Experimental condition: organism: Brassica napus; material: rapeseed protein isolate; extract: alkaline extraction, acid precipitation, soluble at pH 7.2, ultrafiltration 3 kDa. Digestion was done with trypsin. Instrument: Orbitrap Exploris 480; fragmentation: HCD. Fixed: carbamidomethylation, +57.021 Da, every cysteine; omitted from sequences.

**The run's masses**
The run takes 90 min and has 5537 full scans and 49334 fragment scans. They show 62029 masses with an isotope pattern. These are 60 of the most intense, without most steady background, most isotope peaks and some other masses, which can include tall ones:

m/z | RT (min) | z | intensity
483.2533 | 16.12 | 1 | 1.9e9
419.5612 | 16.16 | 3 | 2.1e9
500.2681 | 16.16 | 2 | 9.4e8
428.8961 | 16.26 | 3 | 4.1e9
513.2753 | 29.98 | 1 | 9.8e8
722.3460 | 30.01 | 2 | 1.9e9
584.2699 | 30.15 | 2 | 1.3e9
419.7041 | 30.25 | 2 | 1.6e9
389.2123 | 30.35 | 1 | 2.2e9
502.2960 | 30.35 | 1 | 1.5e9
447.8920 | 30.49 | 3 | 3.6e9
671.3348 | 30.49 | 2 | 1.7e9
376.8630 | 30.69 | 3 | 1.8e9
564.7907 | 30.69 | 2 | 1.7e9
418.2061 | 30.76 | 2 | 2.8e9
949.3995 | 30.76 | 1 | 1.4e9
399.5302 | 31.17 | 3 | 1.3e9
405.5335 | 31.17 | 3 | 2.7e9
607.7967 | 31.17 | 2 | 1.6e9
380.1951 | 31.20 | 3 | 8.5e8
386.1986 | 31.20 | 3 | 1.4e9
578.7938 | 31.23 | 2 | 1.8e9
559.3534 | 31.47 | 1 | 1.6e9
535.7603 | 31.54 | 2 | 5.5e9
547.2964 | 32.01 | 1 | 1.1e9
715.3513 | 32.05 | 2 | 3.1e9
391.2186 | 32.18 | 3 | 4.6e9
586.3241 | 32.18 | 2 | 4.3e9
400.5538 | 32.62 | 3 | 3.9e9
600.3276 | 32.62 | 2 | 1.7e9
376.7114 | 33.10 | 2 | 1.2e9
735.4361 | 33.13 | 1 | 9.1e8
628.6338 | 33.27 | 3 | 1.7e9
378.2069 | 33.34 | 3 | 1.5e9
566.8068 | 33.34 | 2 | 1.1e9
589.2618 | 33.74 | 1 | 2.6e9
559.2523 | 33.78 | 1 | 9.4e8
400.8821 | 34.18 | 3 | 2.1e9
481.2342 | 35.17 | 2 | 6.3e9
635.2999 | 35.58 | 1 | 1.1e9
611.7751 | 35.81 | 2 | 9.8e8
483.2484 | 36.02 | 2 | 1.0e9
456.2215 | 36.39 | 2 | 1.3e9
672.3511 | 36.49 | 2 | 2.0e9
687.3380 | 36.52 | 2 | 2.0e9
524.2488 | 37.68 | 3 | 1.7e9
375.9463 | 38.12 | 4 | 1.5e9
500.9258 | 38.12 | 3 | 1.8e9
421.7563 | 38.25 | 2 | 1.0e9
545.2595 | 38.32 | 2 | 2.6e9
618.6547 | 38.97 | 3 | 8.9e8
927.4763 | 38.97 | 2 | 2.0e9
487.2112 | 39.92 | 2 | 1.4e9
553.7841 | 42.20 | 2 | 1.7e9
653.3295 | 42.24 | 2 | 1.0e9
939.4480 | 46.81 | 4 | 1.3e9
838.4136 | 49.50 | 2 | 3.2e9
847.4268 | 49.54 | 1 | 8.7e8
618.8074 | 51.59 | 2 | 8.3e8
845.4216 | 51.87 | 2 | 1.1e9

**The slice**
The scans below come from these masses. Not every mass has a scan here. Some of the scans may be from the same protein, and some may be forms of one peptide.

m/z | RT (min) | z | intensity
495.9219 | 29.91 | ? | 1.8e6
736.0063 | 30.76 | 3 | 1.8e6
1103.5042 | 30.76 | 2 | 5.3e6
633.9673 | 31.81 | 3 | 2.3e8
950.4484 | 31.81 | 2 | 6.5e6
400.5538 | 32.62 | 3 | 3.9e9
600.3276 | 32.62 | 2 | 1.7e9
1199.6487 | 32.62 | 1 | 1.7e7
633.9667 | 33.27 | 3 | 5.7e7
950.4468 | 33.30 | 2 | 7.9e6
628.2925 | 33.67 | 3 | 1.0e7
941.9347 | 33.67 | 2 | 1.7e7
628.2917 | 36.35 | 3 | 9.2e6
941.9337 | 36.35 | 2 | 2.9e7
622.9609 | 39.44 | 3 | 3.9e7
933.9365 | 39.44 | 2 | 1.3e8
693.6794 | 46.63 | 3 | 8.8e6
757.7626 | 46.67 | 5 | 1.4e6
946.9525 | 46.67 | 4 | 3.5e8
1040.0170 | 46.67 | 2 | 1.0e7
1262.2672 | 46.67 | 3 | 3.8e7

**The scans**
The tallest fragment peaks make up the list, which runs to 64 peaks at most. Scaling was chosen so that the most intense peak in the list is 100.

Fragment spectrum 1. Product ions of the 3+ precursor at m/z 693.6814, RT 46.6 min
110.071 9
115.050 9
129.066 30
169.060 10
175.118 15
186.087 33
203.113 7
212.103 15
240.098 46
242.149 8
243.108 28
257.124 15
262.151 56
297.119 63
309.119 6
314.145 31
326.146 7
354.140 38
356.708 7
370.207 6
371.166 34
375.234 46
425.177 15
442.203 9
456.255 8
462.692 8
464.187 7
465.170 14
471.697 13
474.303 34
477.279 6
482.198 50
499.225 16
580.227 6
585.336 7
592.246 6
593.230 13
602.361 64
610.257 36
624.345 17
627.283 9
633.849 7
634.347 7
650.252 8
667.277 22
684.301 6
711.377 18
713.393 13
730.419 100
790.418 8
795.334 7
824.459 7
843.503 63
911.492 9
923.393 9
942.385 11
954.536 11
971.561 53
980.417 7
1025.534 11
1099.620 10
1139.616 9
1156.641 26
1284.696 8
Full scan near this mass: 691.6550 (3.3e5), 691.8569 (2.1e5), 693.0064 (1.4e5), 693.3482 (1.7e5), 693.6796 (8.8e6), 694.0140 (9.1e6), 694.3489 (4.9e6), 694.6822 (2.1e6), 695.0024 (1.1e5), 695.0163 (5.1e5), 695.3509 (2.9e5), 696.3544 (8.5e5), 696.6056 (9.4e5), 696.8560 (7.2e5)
Top candidate: (pyro)-QQGGQQGQQGQQLQQVISR, confident
From: a variant or close relative of Napin (NAP1, P17333)
Identified fragments: y1 175.118, y2 262.151, y3 375.234, y4 474.303, y5 602.361, y6 730.419, y7 843.503, y8 971.561, y9 1099.620, y10 1156.641, y11 1284.696, b2 240.098, b3 297.119, b4 354.140, b5 482.198, b6 610.257, b7 667.277, b8 795.334, b9 923.393, b10 980.417, y5-NH3 585.336, y6-NH3 713.393, y6-H2O(2+) 356.708, y8-NH3 954.536, y8-H2O(2+) 477.279, y10-NH3 1139.616, y11-H2O(2+) 633.849, y14-H2O(2+) 790.418, b5-H2O 464.187, b5-NH3 465.170, b6-H2O 592.246, b6-NH3 593.230, b7-NH3 650.252, a2 212.103, a4 326.146, internal GG 115.050, internal QG 186.087, internal QL 242.149, internal QGG 243.108, internal QQ 257.124, internal GQQ 314.145, internal QQL 370.207, internal QGGQ 371.166, internal QQGQ 442.203, y11-H2O(2+) iso1 634.347

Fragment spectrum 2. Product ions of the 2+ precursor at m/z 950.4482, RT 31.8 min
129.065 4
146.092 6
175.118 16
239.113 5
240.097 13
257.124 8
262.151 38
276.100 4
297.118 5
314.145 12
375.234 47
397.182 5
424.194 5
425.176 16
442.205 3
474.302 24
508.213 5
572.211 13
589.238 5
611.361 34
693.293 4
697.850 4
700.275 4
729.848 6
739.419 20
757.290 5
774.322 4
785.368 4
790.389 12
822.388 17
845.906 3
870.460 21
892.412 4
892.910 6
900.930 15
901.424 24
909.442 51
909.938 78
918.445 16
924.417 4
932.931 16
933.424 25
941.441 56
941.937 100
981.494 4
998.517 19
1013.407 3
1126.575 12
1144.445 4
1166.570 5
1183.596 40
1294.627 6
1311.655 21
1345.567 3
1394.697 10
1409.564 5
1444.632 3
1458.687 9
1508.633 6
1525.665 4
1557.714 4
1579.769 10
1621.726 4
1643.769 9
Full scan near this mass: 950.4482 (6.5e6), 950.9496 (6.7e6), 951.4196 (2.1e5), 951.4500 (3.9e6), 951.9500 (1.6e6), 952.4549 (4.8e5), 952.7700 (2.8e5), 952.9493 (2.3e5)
Top candidate: QQGQM(ox)QGQQMQHVISR, confident
From: a variant or close relative of Napin (NAP1, P17333)
Identified fragments: y1 175.118, y2 262.151, y3 375.234, y4 474.302, y5 611.361, y6 739.419, y7 870.460, y8 998.517, y9 1126.575, y10 1183.596, y11 1311.655, y12 1458.687, y12(2+) 729.848, y14 1643.769, y14(2+) 822.388, b2 257.124, b3 314.145, b4 442.205, b5 589.238, b7 774.322, b13 1525.665, y8-NH3 981.494, y10-NH3 1166.570, y11-NH3 1294.627, y12-CH4SO 1394.697, y12-CH4SO(2+) 697.850, y13-NH3(2+) 785.368, y14-CH4SO 1579.769, y14-CH4SO(2+) 790.389, b2-H2O 239.113, b2-NH3 240.097, b3-NH3 297.118, b4-H2O 424.194, b4-NH3 425.176, b5-NH3 572.211, b6-NH3 700.275, b7-NH3 757.290, b9-NH3 1013.407, b10-NH3 1144.445, b12-NH3 1409.564, b13-NH3 1508.633, b14-NH3 1621.726, prec-CH4SO(2+) 918.445, prec-H2O(2+) 941.441, prec-NH3(2+) 941.937, internal QM(ox) 276.100

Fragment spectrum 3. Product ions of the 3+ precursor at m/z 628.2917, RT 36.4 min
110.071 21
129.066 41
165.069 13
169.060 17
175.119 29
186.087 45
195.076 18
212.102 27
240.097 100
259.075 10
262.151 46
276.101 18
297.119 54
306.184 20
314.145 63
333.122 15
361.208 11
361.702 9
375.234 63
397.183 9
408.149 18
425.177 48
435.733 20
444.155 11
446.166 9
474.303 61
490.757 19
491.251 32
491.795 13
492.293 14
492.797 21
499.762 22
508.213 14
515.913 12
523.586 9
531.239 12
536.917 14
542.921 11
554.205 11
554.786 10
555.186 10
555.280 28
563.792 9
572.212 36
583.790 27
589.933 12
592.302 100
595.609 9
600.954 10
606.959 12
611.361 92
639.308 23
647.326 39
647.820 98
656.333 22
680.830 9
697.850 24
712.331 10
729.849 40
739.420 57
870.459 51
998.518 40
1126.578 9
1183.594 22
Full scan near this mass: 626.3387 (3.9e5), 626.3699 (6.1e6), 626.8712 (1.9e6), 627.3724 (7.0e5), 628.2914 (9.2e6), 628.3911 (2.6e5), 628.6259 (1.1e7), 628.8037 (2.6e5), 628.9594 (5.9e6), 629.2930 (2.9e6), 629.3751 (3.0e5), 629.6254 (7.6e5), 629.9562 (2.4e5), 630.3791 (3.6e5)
Relative to scan 2, this peptide measures about 17.03 Da lighter. The peaks in common include scan 2's y4, y5, y6, y7, y8, y9, y10 and y12(2+). Shifted by that mass: that scan's b2 to 240.097, b3 to 297.119, b4 to 425.177, b5 to 572.212.
Top candidate: (pyro)-QQGQM(ox)QGQQMQHVISR, confident
From: a variant or close relative of Napin (NAP1, P17333)
Identified fragments: y1 175.119, y2 262.151, y3 375.234, y4 474.303, y5 611.361, y5(2+) 306.184, y6 739.420, y7 870.459, y7(2+) 435.733, y8 998.518, y8(2+) 499.762, y9 1126.578, y9(2+) 563.792, y10 1183.594, y10(2+) 592.302, y11(2+) 656.333, y12(2+) 729.849, b2 240.097, b3 297.119, b4 425.177, b5 572.212, y6-H2O(2+) 361.208, y6-NH3(2+) 361.702, y8-H2O(2+) 490.757, y8-NH3(2+) 491.251, y9-H2O(2+) 554.786, y9-NH3(2+) 555.280, y10-NH3(2+) 583.790, y11-H2O(2+) 647.326, y11-NH3(2+) 647.820, y12-CH4SO(2+) 697.850, b4-NH3 408.149, b5-CH4SO 508.213, b5-H2O 554.205, b5-NH3 555.186, a2 212.102, a4 397.183, prec-CH4SO(3+) 606.959, internal QG 186.087, internal QM(ox) 276.101, internal QGQ 314.145, internal GQM(ox) 333.122, imm(H) 110.071

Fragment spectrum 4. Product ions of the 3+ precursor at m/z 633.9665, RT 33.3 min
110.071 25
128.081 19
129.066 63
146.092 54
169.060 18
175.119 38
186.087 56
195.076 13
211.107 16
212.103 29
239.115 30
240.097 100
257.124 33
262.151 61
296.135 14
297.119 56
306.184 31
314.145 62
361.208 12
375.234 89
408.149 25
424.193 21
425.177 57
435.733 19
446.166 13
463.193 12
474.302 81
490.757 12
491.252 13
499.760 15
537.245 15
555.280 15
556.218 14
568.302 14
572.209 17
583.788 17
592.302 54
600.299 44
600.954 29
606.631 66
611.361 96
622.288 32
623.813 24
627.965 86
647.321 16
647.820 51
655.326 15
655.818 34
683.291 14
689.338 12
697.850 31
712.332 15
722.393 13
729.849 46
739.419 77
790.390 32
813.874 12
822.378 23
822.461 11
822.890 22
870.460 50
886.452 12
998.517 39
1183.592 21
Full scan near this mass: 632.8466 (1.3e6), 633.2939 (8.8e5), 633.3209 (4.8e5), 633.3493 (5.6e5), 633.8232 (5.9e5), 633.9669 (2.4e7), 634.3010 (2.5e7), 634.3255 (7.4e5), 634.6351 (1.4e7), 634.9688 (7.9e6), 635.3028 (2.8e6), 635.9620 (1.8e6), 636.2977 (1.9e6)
The same neutral mass as scan 2, in a different charge state, but 2 min later. Recurring here: that scan's y3, y4, y5, y6, y7, y8, y10 and y12(2+).
Top candidate: QQGQM(ox)QGQQMQHVISR, confident
From: a variant or close relative of Napin (NAP1, P17333)
Identified fragments: y1 175.119, y2 262.151, y3 375.234, y4 474.302, y5 611.361, y5(2+) 306.184, y6 739.419, y7 870.460, y7(2+) 435.733, y8 998.517, y8(2+) 499.760, y10 1183.592, y10(2+) 592.302, y12(2+) 729.849, b2 257.124, b3 314.145, y6-NH3 722.393, y6-H2O(2+) 361.208, y8-H2O(2+) 490.757, y8-NH3(2+) 491.252, y9-NH3(2+) 555.280, y10-NH3(2+) 583.788, y11-H2O(2+) 647.321, y11-NH3(2+) 647.820, y12-CH4SO(2+) 697.850, y14-NH3(2+) 813.874, b2-H2O 239.115, b2-NH3 240.097, b3-H2O 296.135, b3-NH3 297.119, b4-H2O 424.193, b4-NH3 425.177, b5-NH3 572.209, prec-H2O(3+) 627.965, internal QG 186.087, imm(H) 110.071

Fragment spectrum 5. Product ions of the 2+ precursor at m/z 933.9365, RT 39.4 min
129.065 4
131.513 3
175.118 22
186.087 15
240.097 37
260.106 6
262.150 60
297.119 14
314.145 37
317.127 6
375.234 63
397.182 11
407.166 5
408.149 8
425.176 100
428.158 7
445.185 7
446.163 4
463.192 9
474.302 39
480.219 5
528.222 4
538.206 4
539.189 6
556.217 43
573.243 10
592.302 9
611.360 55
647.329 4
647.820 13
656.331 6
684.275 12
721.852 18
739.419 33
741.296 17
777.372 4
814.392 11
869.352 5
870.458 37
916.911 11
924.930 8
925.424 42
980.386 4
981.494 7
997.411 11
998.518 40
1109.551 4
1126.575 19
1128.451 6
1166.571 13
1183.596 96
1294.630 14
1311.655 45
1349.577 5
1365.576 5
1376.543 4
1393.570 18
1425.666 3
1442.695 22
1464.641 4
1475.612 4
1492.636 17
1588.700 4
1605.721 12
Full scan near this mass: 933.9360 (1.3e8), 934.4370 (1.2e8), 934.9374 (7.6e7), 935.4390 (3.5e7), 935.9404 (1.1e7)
Against scan 3, this peptide measures about 15.99 Da lighter. The peaks in common include scan 3's y5, y6, y7, y8, y9, y10, y10(2+) and y11(2+). Shifted by that mass, divided by the ion's charge: scan 3's b5 to 556.217, y12(2+) to 721.852.
Top candidate: (pyro)-QQGQMQGQQMQHVISR, confident
From: a variant or close relative of Napin (NAP1, P17333)
Identified fragments: y1 175.118, y2 262.150, y3 375.234, y4 474.302, y5 611.360, y6 739.419, y7 870.458, y8 998.518, y9 1126.575, y10 1183.596, y10(2+) 592.302, y11 1311.655, y11(2+) 656.331, y12 1442.695, y12(2+) 721.852, y14(2+) 814.392, b2 240.097, b3 297.119, b4 425.176, b5 556.217, b6 684.275, b7 741.296, b8 869.352, b9 997.411, b10 1128.451, b12 1393.570, b13 1492.636, b14 1605.721, y8-NH3 981.494, y9-NH3 1109.551, y10-NH3 1166.571, y11-NH3 1294.630, y11-H2O(2+) 647.329, y11-NH3(2+) 647.820, y12-NH3 1425.666, y13-NH3(2+) 777.372, b4-H2O 407.166, b4-NH3 408.149, b5-H2O 538.206, b5-NH3 539.189, b9-NH3 980.386, b12-NH3 1376.543, b13-NH3 1475.612, b14-NH3 1588.700, a4 397.182, a5 528.222, a12 1365.576, a13 1464.641, prec-H2O(2+) 924.930, prec-NH3(2+) 925.424, internal QG 186.087, internal QM 260.106, internal QGQ 314.145, internal GQM 317.127, internal QGQM 445.185

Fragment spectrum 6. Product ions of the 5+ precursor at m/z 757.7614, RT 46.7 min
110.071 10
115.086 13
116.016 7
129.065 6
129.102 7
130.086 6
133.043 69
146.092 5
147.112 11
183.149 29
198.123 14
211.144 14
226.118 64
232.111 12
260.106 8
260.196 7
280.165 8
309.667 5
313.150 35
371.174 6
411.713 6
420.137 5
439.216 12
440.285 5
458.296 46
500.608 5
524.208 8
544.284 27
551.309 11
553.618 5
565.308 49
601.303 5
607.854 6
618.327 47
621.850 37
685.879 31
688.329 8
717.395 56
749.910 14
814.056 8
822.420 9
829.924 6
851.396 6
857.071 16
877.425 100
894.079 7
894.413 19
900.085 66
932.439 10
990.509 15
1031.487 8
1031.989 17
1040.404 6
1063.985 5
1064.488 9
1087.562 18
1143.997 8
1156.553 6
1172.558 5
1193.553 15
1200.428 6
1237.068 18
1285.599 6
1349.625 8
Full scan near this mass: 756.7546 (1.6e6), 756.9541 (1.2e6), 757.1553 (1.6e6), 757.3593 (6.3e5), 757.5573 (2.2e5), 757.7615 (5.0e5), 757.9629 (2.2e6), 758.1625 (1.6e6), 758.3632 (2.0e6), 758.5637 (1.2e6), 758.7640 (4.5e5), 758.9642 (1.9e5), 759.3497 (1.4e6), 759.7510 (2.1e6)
Top candidate: PQSPQQRPPLLQQCCNELHQEEPLCVCPTLK, confident
From: a variant or close relative of Napin (NAP1, P17333)
Identified fragments: y1 147.112, y2 260.196, y4 458.296, y5 618.327, y5(2+) 309.667, y6 717.395, y7 877.425, y7(2+) 439.216, y8 990.509, y9 1087.562, y9(2+) 544.284, y17(2+) 1063.985, y18(2+) 1143.997, b2 226.118, b3 313.150, b7 822.420, b7(2+) 411.713, b10(2+) 565.308, b11(2+) 621.850, b12(2+) 685.879, b13(2+) 749.910, b14(2+) 829.924, b17(2+) 1031.487, b19(2+) 1156.553, b20(3+) 814.056, b21(3+) 857.071, b22(2+) 1349.625, b22(3+) 900.085, b23(3+) 932.439, y1-H2O 129.102, y1-NH3 130.086, y4-H2O 440.285, y5-NH3 601.303, a2 198.123, internal PL-CO 183.149, internal PL 211.144, internal CV-CO 232.111, internal CV 260.106, internal PLC 371.174, internal CVC 420.137, internal HQEE 524.208, imm(H) 110.071, imm(C(cam)) 133.043, b17(2+) iso1 1031.989, y17(2+) iso1 1064.488

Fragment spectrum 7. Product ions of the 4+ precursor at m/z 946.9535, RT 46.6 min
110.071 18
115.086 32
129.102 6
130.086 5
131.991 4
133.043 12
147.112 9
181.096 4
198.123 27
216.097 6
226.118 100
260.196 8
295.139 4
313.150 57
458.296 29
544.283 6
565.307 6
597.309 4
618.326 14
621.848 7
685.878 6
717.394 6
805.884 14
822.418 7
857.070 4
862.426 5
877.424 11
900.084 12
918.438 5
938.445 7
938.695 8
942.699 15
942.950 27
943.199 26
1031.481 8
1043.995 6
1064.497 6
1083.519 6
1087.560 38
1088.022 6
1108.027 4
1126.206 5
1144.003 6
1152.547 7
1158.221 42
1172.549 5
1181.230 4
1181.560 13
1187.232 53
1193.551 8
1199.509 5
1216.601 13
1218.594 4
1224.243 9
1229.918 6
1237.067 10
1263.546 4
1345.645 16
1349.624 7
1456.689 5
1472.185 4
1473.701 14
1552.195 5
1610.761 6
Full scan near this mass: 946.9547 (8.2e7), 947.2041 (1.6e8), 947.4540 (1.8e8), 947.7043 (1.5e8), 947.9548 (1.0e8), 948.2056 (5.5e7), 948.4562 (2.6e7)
The same neutral mass as scan 6, in a different charge state and at about the same time. Recurring here: that scan's y2, y4, y5, y6, y7, y9, y9(2+) and y18(2+).
Top candidate: PQSPQQRPPLLQQCCNELHQEEPLCVCPTLK, confident
From: a variant or close relative of Napin (NAP1, P17333)
Identified fragments: y1 147.112, y2 260.196, y4 458.296, y5 618.326, y6 717.394, y7 877.424, y9 1087.560, y9(2+) 544.283, y10 1216.601, y11 1345.645, y12 1473.701, y13 1610.761, y13(2+) 805.884, y14(2+) 862.426, y18(2+) 1144.003, y28(3+) 1158.221, y29(3+) 1187.232, y30(3+) 1229.918, b2 226.118, b3 313.150, b7 822.418, b10(2+) 565.307, b11(2+) 621.848, b12(2+) 685.878, b17(2+) 1031.481, b18(2+) 1088.022, b21(3+) 857.070, b22(2+) 1349.624, b22(3+) 900.084, y1-H2O 129.102, y1-NH3 130.086, y12-NH3 1456.689, y15-NH3(2+) 918.438, y19-NH3(2+) 1199.509, y20-NH3(2+) 1263.546, b3-H2O 295.139, a2 198.123, prec-NH3(4+) 942.699, internal QS 216.097, imm(H) 110.071, imm(C(cam)) 133.043, prec-NH3(4+) iso1 942.950, prec-NH3(4+) iso2 943.199

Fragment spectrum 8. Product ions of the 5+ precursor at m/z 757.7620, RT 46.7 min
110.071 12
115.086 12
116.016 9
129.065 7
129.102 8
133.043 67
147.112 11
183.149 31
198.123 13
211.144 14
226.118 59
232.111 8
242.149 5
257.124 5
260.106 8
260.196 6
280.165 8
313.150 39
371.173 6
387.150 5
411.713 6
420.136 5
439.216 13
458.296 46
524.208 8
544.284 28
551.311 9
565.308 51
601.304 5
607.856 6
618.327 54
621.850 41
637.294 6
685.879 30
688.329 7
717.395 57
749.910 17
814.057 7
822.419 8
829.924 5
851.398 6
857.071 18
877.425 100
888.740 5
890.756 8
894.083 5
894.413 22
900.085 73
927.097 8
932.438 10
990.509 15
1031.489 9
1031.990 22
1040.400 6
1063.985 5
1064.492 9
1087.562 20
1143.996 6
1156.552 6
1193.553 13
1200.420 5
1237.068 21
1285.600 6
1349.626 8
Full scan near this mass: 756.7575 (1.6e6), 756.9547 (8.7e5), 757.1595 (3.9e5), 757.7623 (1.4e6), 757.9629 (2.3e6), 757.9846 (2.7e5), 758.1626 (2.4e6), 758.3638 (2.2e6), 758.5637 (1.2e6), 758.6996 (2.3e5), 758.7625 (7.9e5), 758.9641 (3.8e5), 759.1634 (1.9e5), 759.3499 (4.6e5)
Same precursor as scan 6 and at about the same time. Shared peaks include scan 6's y6, y7, y7(2+), y8, y9, y9(2+), y17(2+) and y18(2+).
Top candidate: PQSPQQRPPLLQQCCNELHQEEPLCVCPTLK, confident
From: a variant or close relative of Napin (NAP1, P17333)
Identified fragments: y1 147.112, y2 260.196, y4 458.296, y5 618.327, y6 717.395, y7 877.425, y7(2+) 439.216, y8 990.509, y9 1087.562, y9(2+) 544.284, y17(2+) 1063.985, y18(2+) 1143.996, b2 226.118, b3 313.150, b7 822.419, b7(2+) 411.713, b10(2+) 565.308, b11(2+) 621.850, b12(2+) 685.879, b13(2+) 749.910, b14(2+) 829.924, b17(2+) 1031.489, b19(2+) 1156.552, b20(3+) 814.057, b21(3+) 857.071, b22(2+) 1349.626, b22(3+) 900.085, b23(3+) 932.438, y1-H2O 129.102, y5-NH3 601.304, a2 198.123, internal PL-CO 183.149, internal PL 211.144, internal CV-CO 232.111, internal LQ 242.149, internal QQ 257.124, internal CV 260.106, internal PLC 371.173, internal QEE 387.150, internal CVC 420.136, internal HQEE 524.208, imm(H) 110.071, imm(C(cam)) 133.043, y17(2+) iso1 1064.492

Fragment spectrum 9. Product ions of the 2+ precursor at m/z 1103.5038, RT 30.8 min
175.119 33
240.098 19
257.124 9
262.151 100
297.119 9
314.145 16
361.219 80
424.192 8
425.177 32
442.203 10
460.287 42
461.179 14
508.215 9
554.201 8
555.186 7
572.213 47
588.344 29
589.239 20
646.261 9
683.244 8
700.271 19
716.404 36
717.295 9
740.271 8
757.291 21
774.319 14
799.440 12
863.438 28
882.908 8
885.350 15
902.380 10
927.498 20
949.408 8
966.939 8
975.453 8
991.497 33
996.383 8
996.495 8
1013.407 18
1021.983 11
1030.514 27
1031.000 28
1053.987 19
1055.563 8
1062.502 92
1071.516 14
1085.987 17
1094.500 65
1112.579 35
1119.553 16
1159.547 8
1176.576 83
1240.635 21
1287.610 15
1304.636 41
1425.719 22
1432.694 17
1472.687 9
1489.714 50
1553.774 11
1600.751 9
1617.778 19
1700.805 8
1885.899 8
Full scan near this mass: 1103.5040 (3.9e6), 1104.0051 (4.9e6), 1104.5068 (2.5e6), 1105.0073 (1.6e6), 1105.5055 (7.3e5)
Top candidate: QQGQM(ox)QGQQGQQM(ox)QQVVSR, confident
From: a variant or close relative of Napin (NAP1, P17333)
Identified fragments: y1 175.119, y2 262.151, y3 361.219, y4 460.287, y5 588.344, y6 716.404, y7 863.438, y8 991.497, y9 1119.553, y10 1176.576, y11 1304.636, y12 1432.694, y13 1489.714, y14 1617.778, y15(2+) 882.908, y17(2+) 975.453, b2 257.124, b3 314.145, b4 442.203, b5 589.239, b6 717.295, b7 774.319, b8 902.380, y7-CH4SO 799.440, y8-CH4SO 927.498, y9-CH4SO 1055.563, y10-CH4SO 1112.579, y10-NH3 1159.547, y11-CH4SO 1240.635, y11-NH3 1287.610, y13-CH4SO 1425.719, y13-NH3 1472.687, y14-CH4SO 1553.774, y14-NH3 1600.751, y15-CH4SO 1700.805, y17-CH4SO 1885.899, y17-NH3(2+) 966.939, b2-NH3 240.098, b3-NH3 297.119, b4-H2O 424.192, b4-NH3 425.177, b5-NH3 572.213, b6-NH3 700.271, b7-NH3 757.291, b8-NH3 885.350, b9-NH3 1013.407, prec-H2O(2+) 1094.500, internal QGQM(ox) 461.179

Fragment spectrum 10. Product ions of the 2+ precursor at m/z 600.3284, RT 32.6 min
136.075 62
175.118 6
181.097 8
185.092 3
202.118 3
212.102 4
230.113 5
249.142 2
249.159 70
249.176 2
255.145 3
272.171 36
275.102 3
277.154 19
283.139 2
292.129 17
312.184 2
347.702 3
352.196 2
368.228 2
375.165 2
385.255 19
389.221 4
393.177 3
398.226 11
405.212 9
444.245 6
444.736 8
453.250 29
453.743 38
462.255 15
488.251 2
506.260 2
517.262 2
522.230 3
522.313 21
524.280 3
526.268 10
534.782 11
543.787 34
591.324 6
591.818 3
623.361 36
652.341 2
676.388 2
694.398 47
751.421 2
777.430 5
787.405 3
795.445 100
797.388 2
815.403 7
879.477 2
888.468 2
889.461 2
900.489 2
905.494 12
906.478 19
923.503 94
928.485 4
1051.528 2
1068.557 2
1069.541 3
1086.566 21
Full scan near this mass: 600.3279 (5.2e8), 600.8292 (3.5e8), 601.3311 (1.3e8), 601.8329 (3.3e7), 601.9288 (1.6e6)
Top candidate: IYQTATHLPR, confident
From: a variant or close relative of Napin (NAP1, P17333)
Identified fragments: y1 175.118, y2 272.171, y3 385.255, y4 522.313, y5 623.361, y5(2+) 312.184, y6 694.398, y6(2+) 347.702, y7 795.445, y7(2+) 398.226, y8 923.503, y8(2+) 462.255, y9 1086.566, y9(2+) 543.787, b2 277.154, b3 405.212, b4 506.260, b7 815.403, b8 928.485, y2-NH3 255.145, y3-NH3 368.228, y6-H2O 676.388, y7-H2O 777.430, y7-H2O(2+) 389.221, y8-H2O 905.494, y8-NH3 906.478, y8-H2O(2+) 453.250, y8-NH3(2+) 453.743, y9-H2O 1068.557, y9-NH3 1069.541, y9-H2O(2+) 534.782, b4-H2O 488.251, b7-H2O 797.388, a2 249.159, a7 787.405, a8 900.489, prec-H2O(2+) 591.324, prec-NH3(2+) 591.818, internal QT-CO 202.118, internal QT-H2O 212.102, internal QT 230.113, internal YQ 292.129, internal THL 352.196, internal YQT-H2O 375.165, internal YQT 393.177, imm(Y) 136.075

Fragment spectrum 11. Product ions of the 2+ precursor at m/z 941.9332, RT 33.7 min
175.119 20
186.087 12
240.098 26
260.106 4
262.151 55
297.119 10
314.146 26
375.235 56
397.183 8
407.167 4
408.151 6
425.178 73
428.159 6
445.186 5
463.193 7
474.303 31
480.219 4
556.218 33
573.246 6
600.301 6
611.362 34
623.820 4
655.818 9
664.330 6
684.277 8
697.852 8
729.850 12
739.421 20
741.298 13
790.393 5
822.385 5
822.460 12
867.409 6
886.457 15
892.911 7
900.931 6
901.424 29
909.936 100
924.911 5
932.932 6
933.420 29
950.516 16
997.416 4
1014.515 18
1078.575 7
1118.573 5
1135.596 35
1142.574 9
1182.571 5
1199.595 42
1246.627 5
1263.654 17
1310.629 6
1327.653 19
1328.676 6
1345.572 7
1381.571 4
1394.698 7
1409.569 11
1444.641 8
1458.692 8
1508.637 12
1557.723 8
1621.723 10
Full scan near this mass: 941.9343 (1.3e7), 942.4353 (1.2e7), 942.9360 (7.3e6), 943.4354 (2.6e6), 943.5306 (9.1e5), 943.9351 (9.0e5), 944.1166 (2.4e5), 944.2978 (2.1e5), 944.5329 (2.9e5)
Same neutral mass as scan 3, in a different charge state, but 3 min earlier. A modification may sit on another residue here, which would move the fragments between the two sites. Recurring here: scan 3's b4, y1, y2, y3, y4, y5, y6 and y12(2+).
Top candidate: (pyro)-QQGQMQGQQM(ox)QHVISR, confident
From: a variant or close relative of Napin (NAP1, P17333)
Identified fragments: y1 175.119, y2 262.151, y3 375.235, y4 474.303, y5 611.362, y6 739.421, y7 886.457, y8 1014.515, y9 1142.574, y10 1199.595, y10(2+) 600.301, y11 1327.653, y11(2+) 664.330, y12 1458.692, y12(2+) 729.850, y14(2+) 822.385, b2 240.098, b3 297.119, b4 425.178, b5 556.218, b6 684.277, b7 741.298, b9 997.416, b12 1409.569, b13 1508.637, b14 1621.723, y7-CH4SO 822.460, y8-CH4SO 950.516, y9-CH4SO 1078.575, y10-CH4SO 1135.596, y10-NH3 1182.571, y11-CH4SO 1263.654, y11-NH3 1310.629, y11-NH3(2+) 655.818, y12-CH4SO 1394.698, y12-CH4SO(2+) 697.852, y14-CH4SO(2+) 790.393, b4-H2O 407.167, b4-NH3 408.151, b12-CH4SO 1345.572, b13-CH4SO 1444.641, b14-CH4SO 1557.723, a4 397.183, a12 1381.571, prec-CH4SO(2+) 909.936, prec-H2O(2+) 932.932, prec-NH3(2+) 933.420, internal QG 186.087, internal QM 260.106, internal QGQ 314.146, internal QGQM 445.186

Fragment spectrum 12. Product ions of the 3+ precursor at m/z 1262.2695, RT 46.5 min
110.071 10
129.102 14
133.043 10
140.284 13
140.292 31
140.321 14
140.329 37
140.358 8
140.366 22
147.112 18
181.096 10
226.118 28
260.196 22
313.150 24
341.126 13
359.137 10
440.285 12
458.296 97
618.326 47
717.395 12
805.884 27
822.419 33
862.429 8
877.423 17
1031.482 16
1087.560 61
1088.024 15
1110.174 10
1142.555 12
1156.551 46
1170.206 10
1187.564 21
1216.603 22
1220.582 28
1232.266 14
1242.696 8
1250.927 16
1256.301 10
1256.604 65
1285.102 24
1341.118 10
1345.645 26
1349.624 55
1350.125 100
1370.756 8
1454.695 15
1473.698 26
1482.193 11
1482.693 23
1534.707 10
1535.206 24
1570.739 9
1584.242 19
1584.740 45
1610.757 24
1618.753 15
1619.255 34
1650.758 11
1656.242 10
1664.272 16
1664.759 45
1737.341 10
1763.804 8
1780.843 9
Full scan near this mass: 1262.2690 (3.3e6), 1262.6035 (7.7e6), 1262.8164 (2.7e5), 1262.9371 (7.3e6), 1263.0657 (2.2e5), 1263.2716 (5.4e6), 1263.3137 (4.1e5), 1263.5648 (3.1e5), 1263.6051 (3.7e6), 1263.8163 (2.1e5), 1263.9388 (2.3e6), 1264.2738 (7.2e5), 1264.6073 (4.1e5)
Same neutral mass as scan 7, in a different charge state and at about the same time. Shared peaks include that scan's y7, y9, y10, y11, y12, y13, y13(2+) and y14(2+).
Top candidate: PQSPQQRPPLLQQCCNELHQEEPLCVCPTLK, confident
From: a variant or close relative of Napin (NAP1, P17333)
Identified fragments: y1 147.112, y2 260.196, y4 458.296, y5 618.326, y6 717.395, y7 877.423, y9 1087.560, y10 1216.603, y11 1345.645, y12 1473.698, y13 1610.757, y13(2+) 805.884, y14(2+) 862.429, y24(2+) 1482.193, b2 226.118, b3 313.150, b7 822.419, b11 1242.696, b12 1370.756, b17(2+) 1031.482, b18(2+) 1088.024, b19(2+) 1156.551, b20(2+) 1220.582, b21(2+) 1285.102, b22(2+) 1349.624, b24(2+) 1454.695, b25(2+) 1534.707, b26(2+) 1584.242, y1-H2O 129.102, y4-H2O 440.285, b22-NH3(2+) 1341.118, prec-NH3(3+) 1256.604, internal CPT-H2O 341.126, internal CPT 359.137, imm(H) 110.071, imm(C(cam)) 133.043, b22(2+) iso1 1350.125, y24(2+) iso1 1482.693, b25(2+) iso1 1535.206, b26(2+) iso1 1584.740

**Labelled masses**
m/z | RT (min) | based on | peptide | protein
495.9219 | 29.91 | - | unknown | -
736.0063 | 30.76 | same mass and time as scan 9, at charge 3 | QQGQM(ox)QGQQGQQM(ox)QQVVSR | a variant or close relative of NAP1
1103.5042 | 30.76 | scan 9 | QQGQM(ox)QGQQGQQM(ox)QQVVSR | a variant or close relative of NAP1
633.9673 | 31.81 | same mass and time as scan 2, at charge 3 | QQGQM(ox)QGQQMQHVISR | a variant or close relative of NAP1
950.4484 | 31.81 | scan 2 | QQGQM(ox)QGQQMQHVISR | a variant or close relative of NAP1
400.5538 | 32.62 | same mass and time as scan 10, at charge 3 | IYQTATHLPR | a variant or close relative of NAP1
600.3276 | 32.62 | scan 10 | IYQTATHLPR | a variant or close relative of NAP1
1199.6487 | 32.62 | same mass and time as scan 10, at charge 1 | IYQTATHLPR | a variant or close relative of NAP1
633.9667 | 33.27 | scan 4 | QQGQM(ox)QGQQMQHVISR | a variant or close relative of NAP1
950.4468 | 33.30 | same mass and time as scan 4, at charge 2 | QQGQM(ox)QGQQMQHVISR | a variant or close relative of NAP1
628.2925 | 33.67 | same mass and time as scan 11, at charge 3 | (pyro)-QQGQMQGQQM(ox)QHVISR | a variant or close relative of NAP1
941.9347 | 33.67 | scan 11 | (pyro)-QQGQMQGQQM(ox)QHVISR | a variant or close relative of NAP1
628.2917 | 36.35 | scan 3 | (pyro)-QQGQM(ox)QGQQMQHVISR | a variant or close relative of NAP1
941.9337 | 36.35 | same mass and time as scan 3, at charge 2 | (pyro)-QQGQM(ox)QGQQMQHVISR | a variant or close relative of NAP1
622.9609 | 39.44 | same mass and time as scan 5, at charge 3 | (pyro)-QQGQMQGQQMQHVISR | a variant or close relative of NAP1
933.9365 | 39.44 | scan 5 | (pyro)-QQGQMQGQQMQHVISR | a variant or close relative of NAP1
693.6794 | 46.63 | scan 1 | (pyro)-QQGGQQGQQGQQLQQVISR | a variant or close relative of NAP1
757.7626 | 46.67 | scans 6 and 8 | PQSPQQRPPLLQQCCNELHQEEPLCVCPTLK | a variant or close relative of NAP1
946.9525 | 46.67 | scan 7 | PQSPQQRPPLLQQCCNELHQEEPLCVCPTLK | a variant or close relative of NAP1
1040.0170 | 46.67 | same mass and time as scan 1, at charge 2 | (pyro)-QQGGQQGQQGQQLQQVISR | a variant or close relative of NAP1
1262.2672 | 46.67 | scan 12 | PQSPQQRPPLLQQCCNELHQEEPLCVCPTLK | a variant or close relative of NAP1

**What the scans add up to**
- Scans 1, 2, 3, 4, 5, 6, 7, 8, 9, 10, 11 and 12: 5 peptides of Napin (NAP1, P17333) or of its close relatives.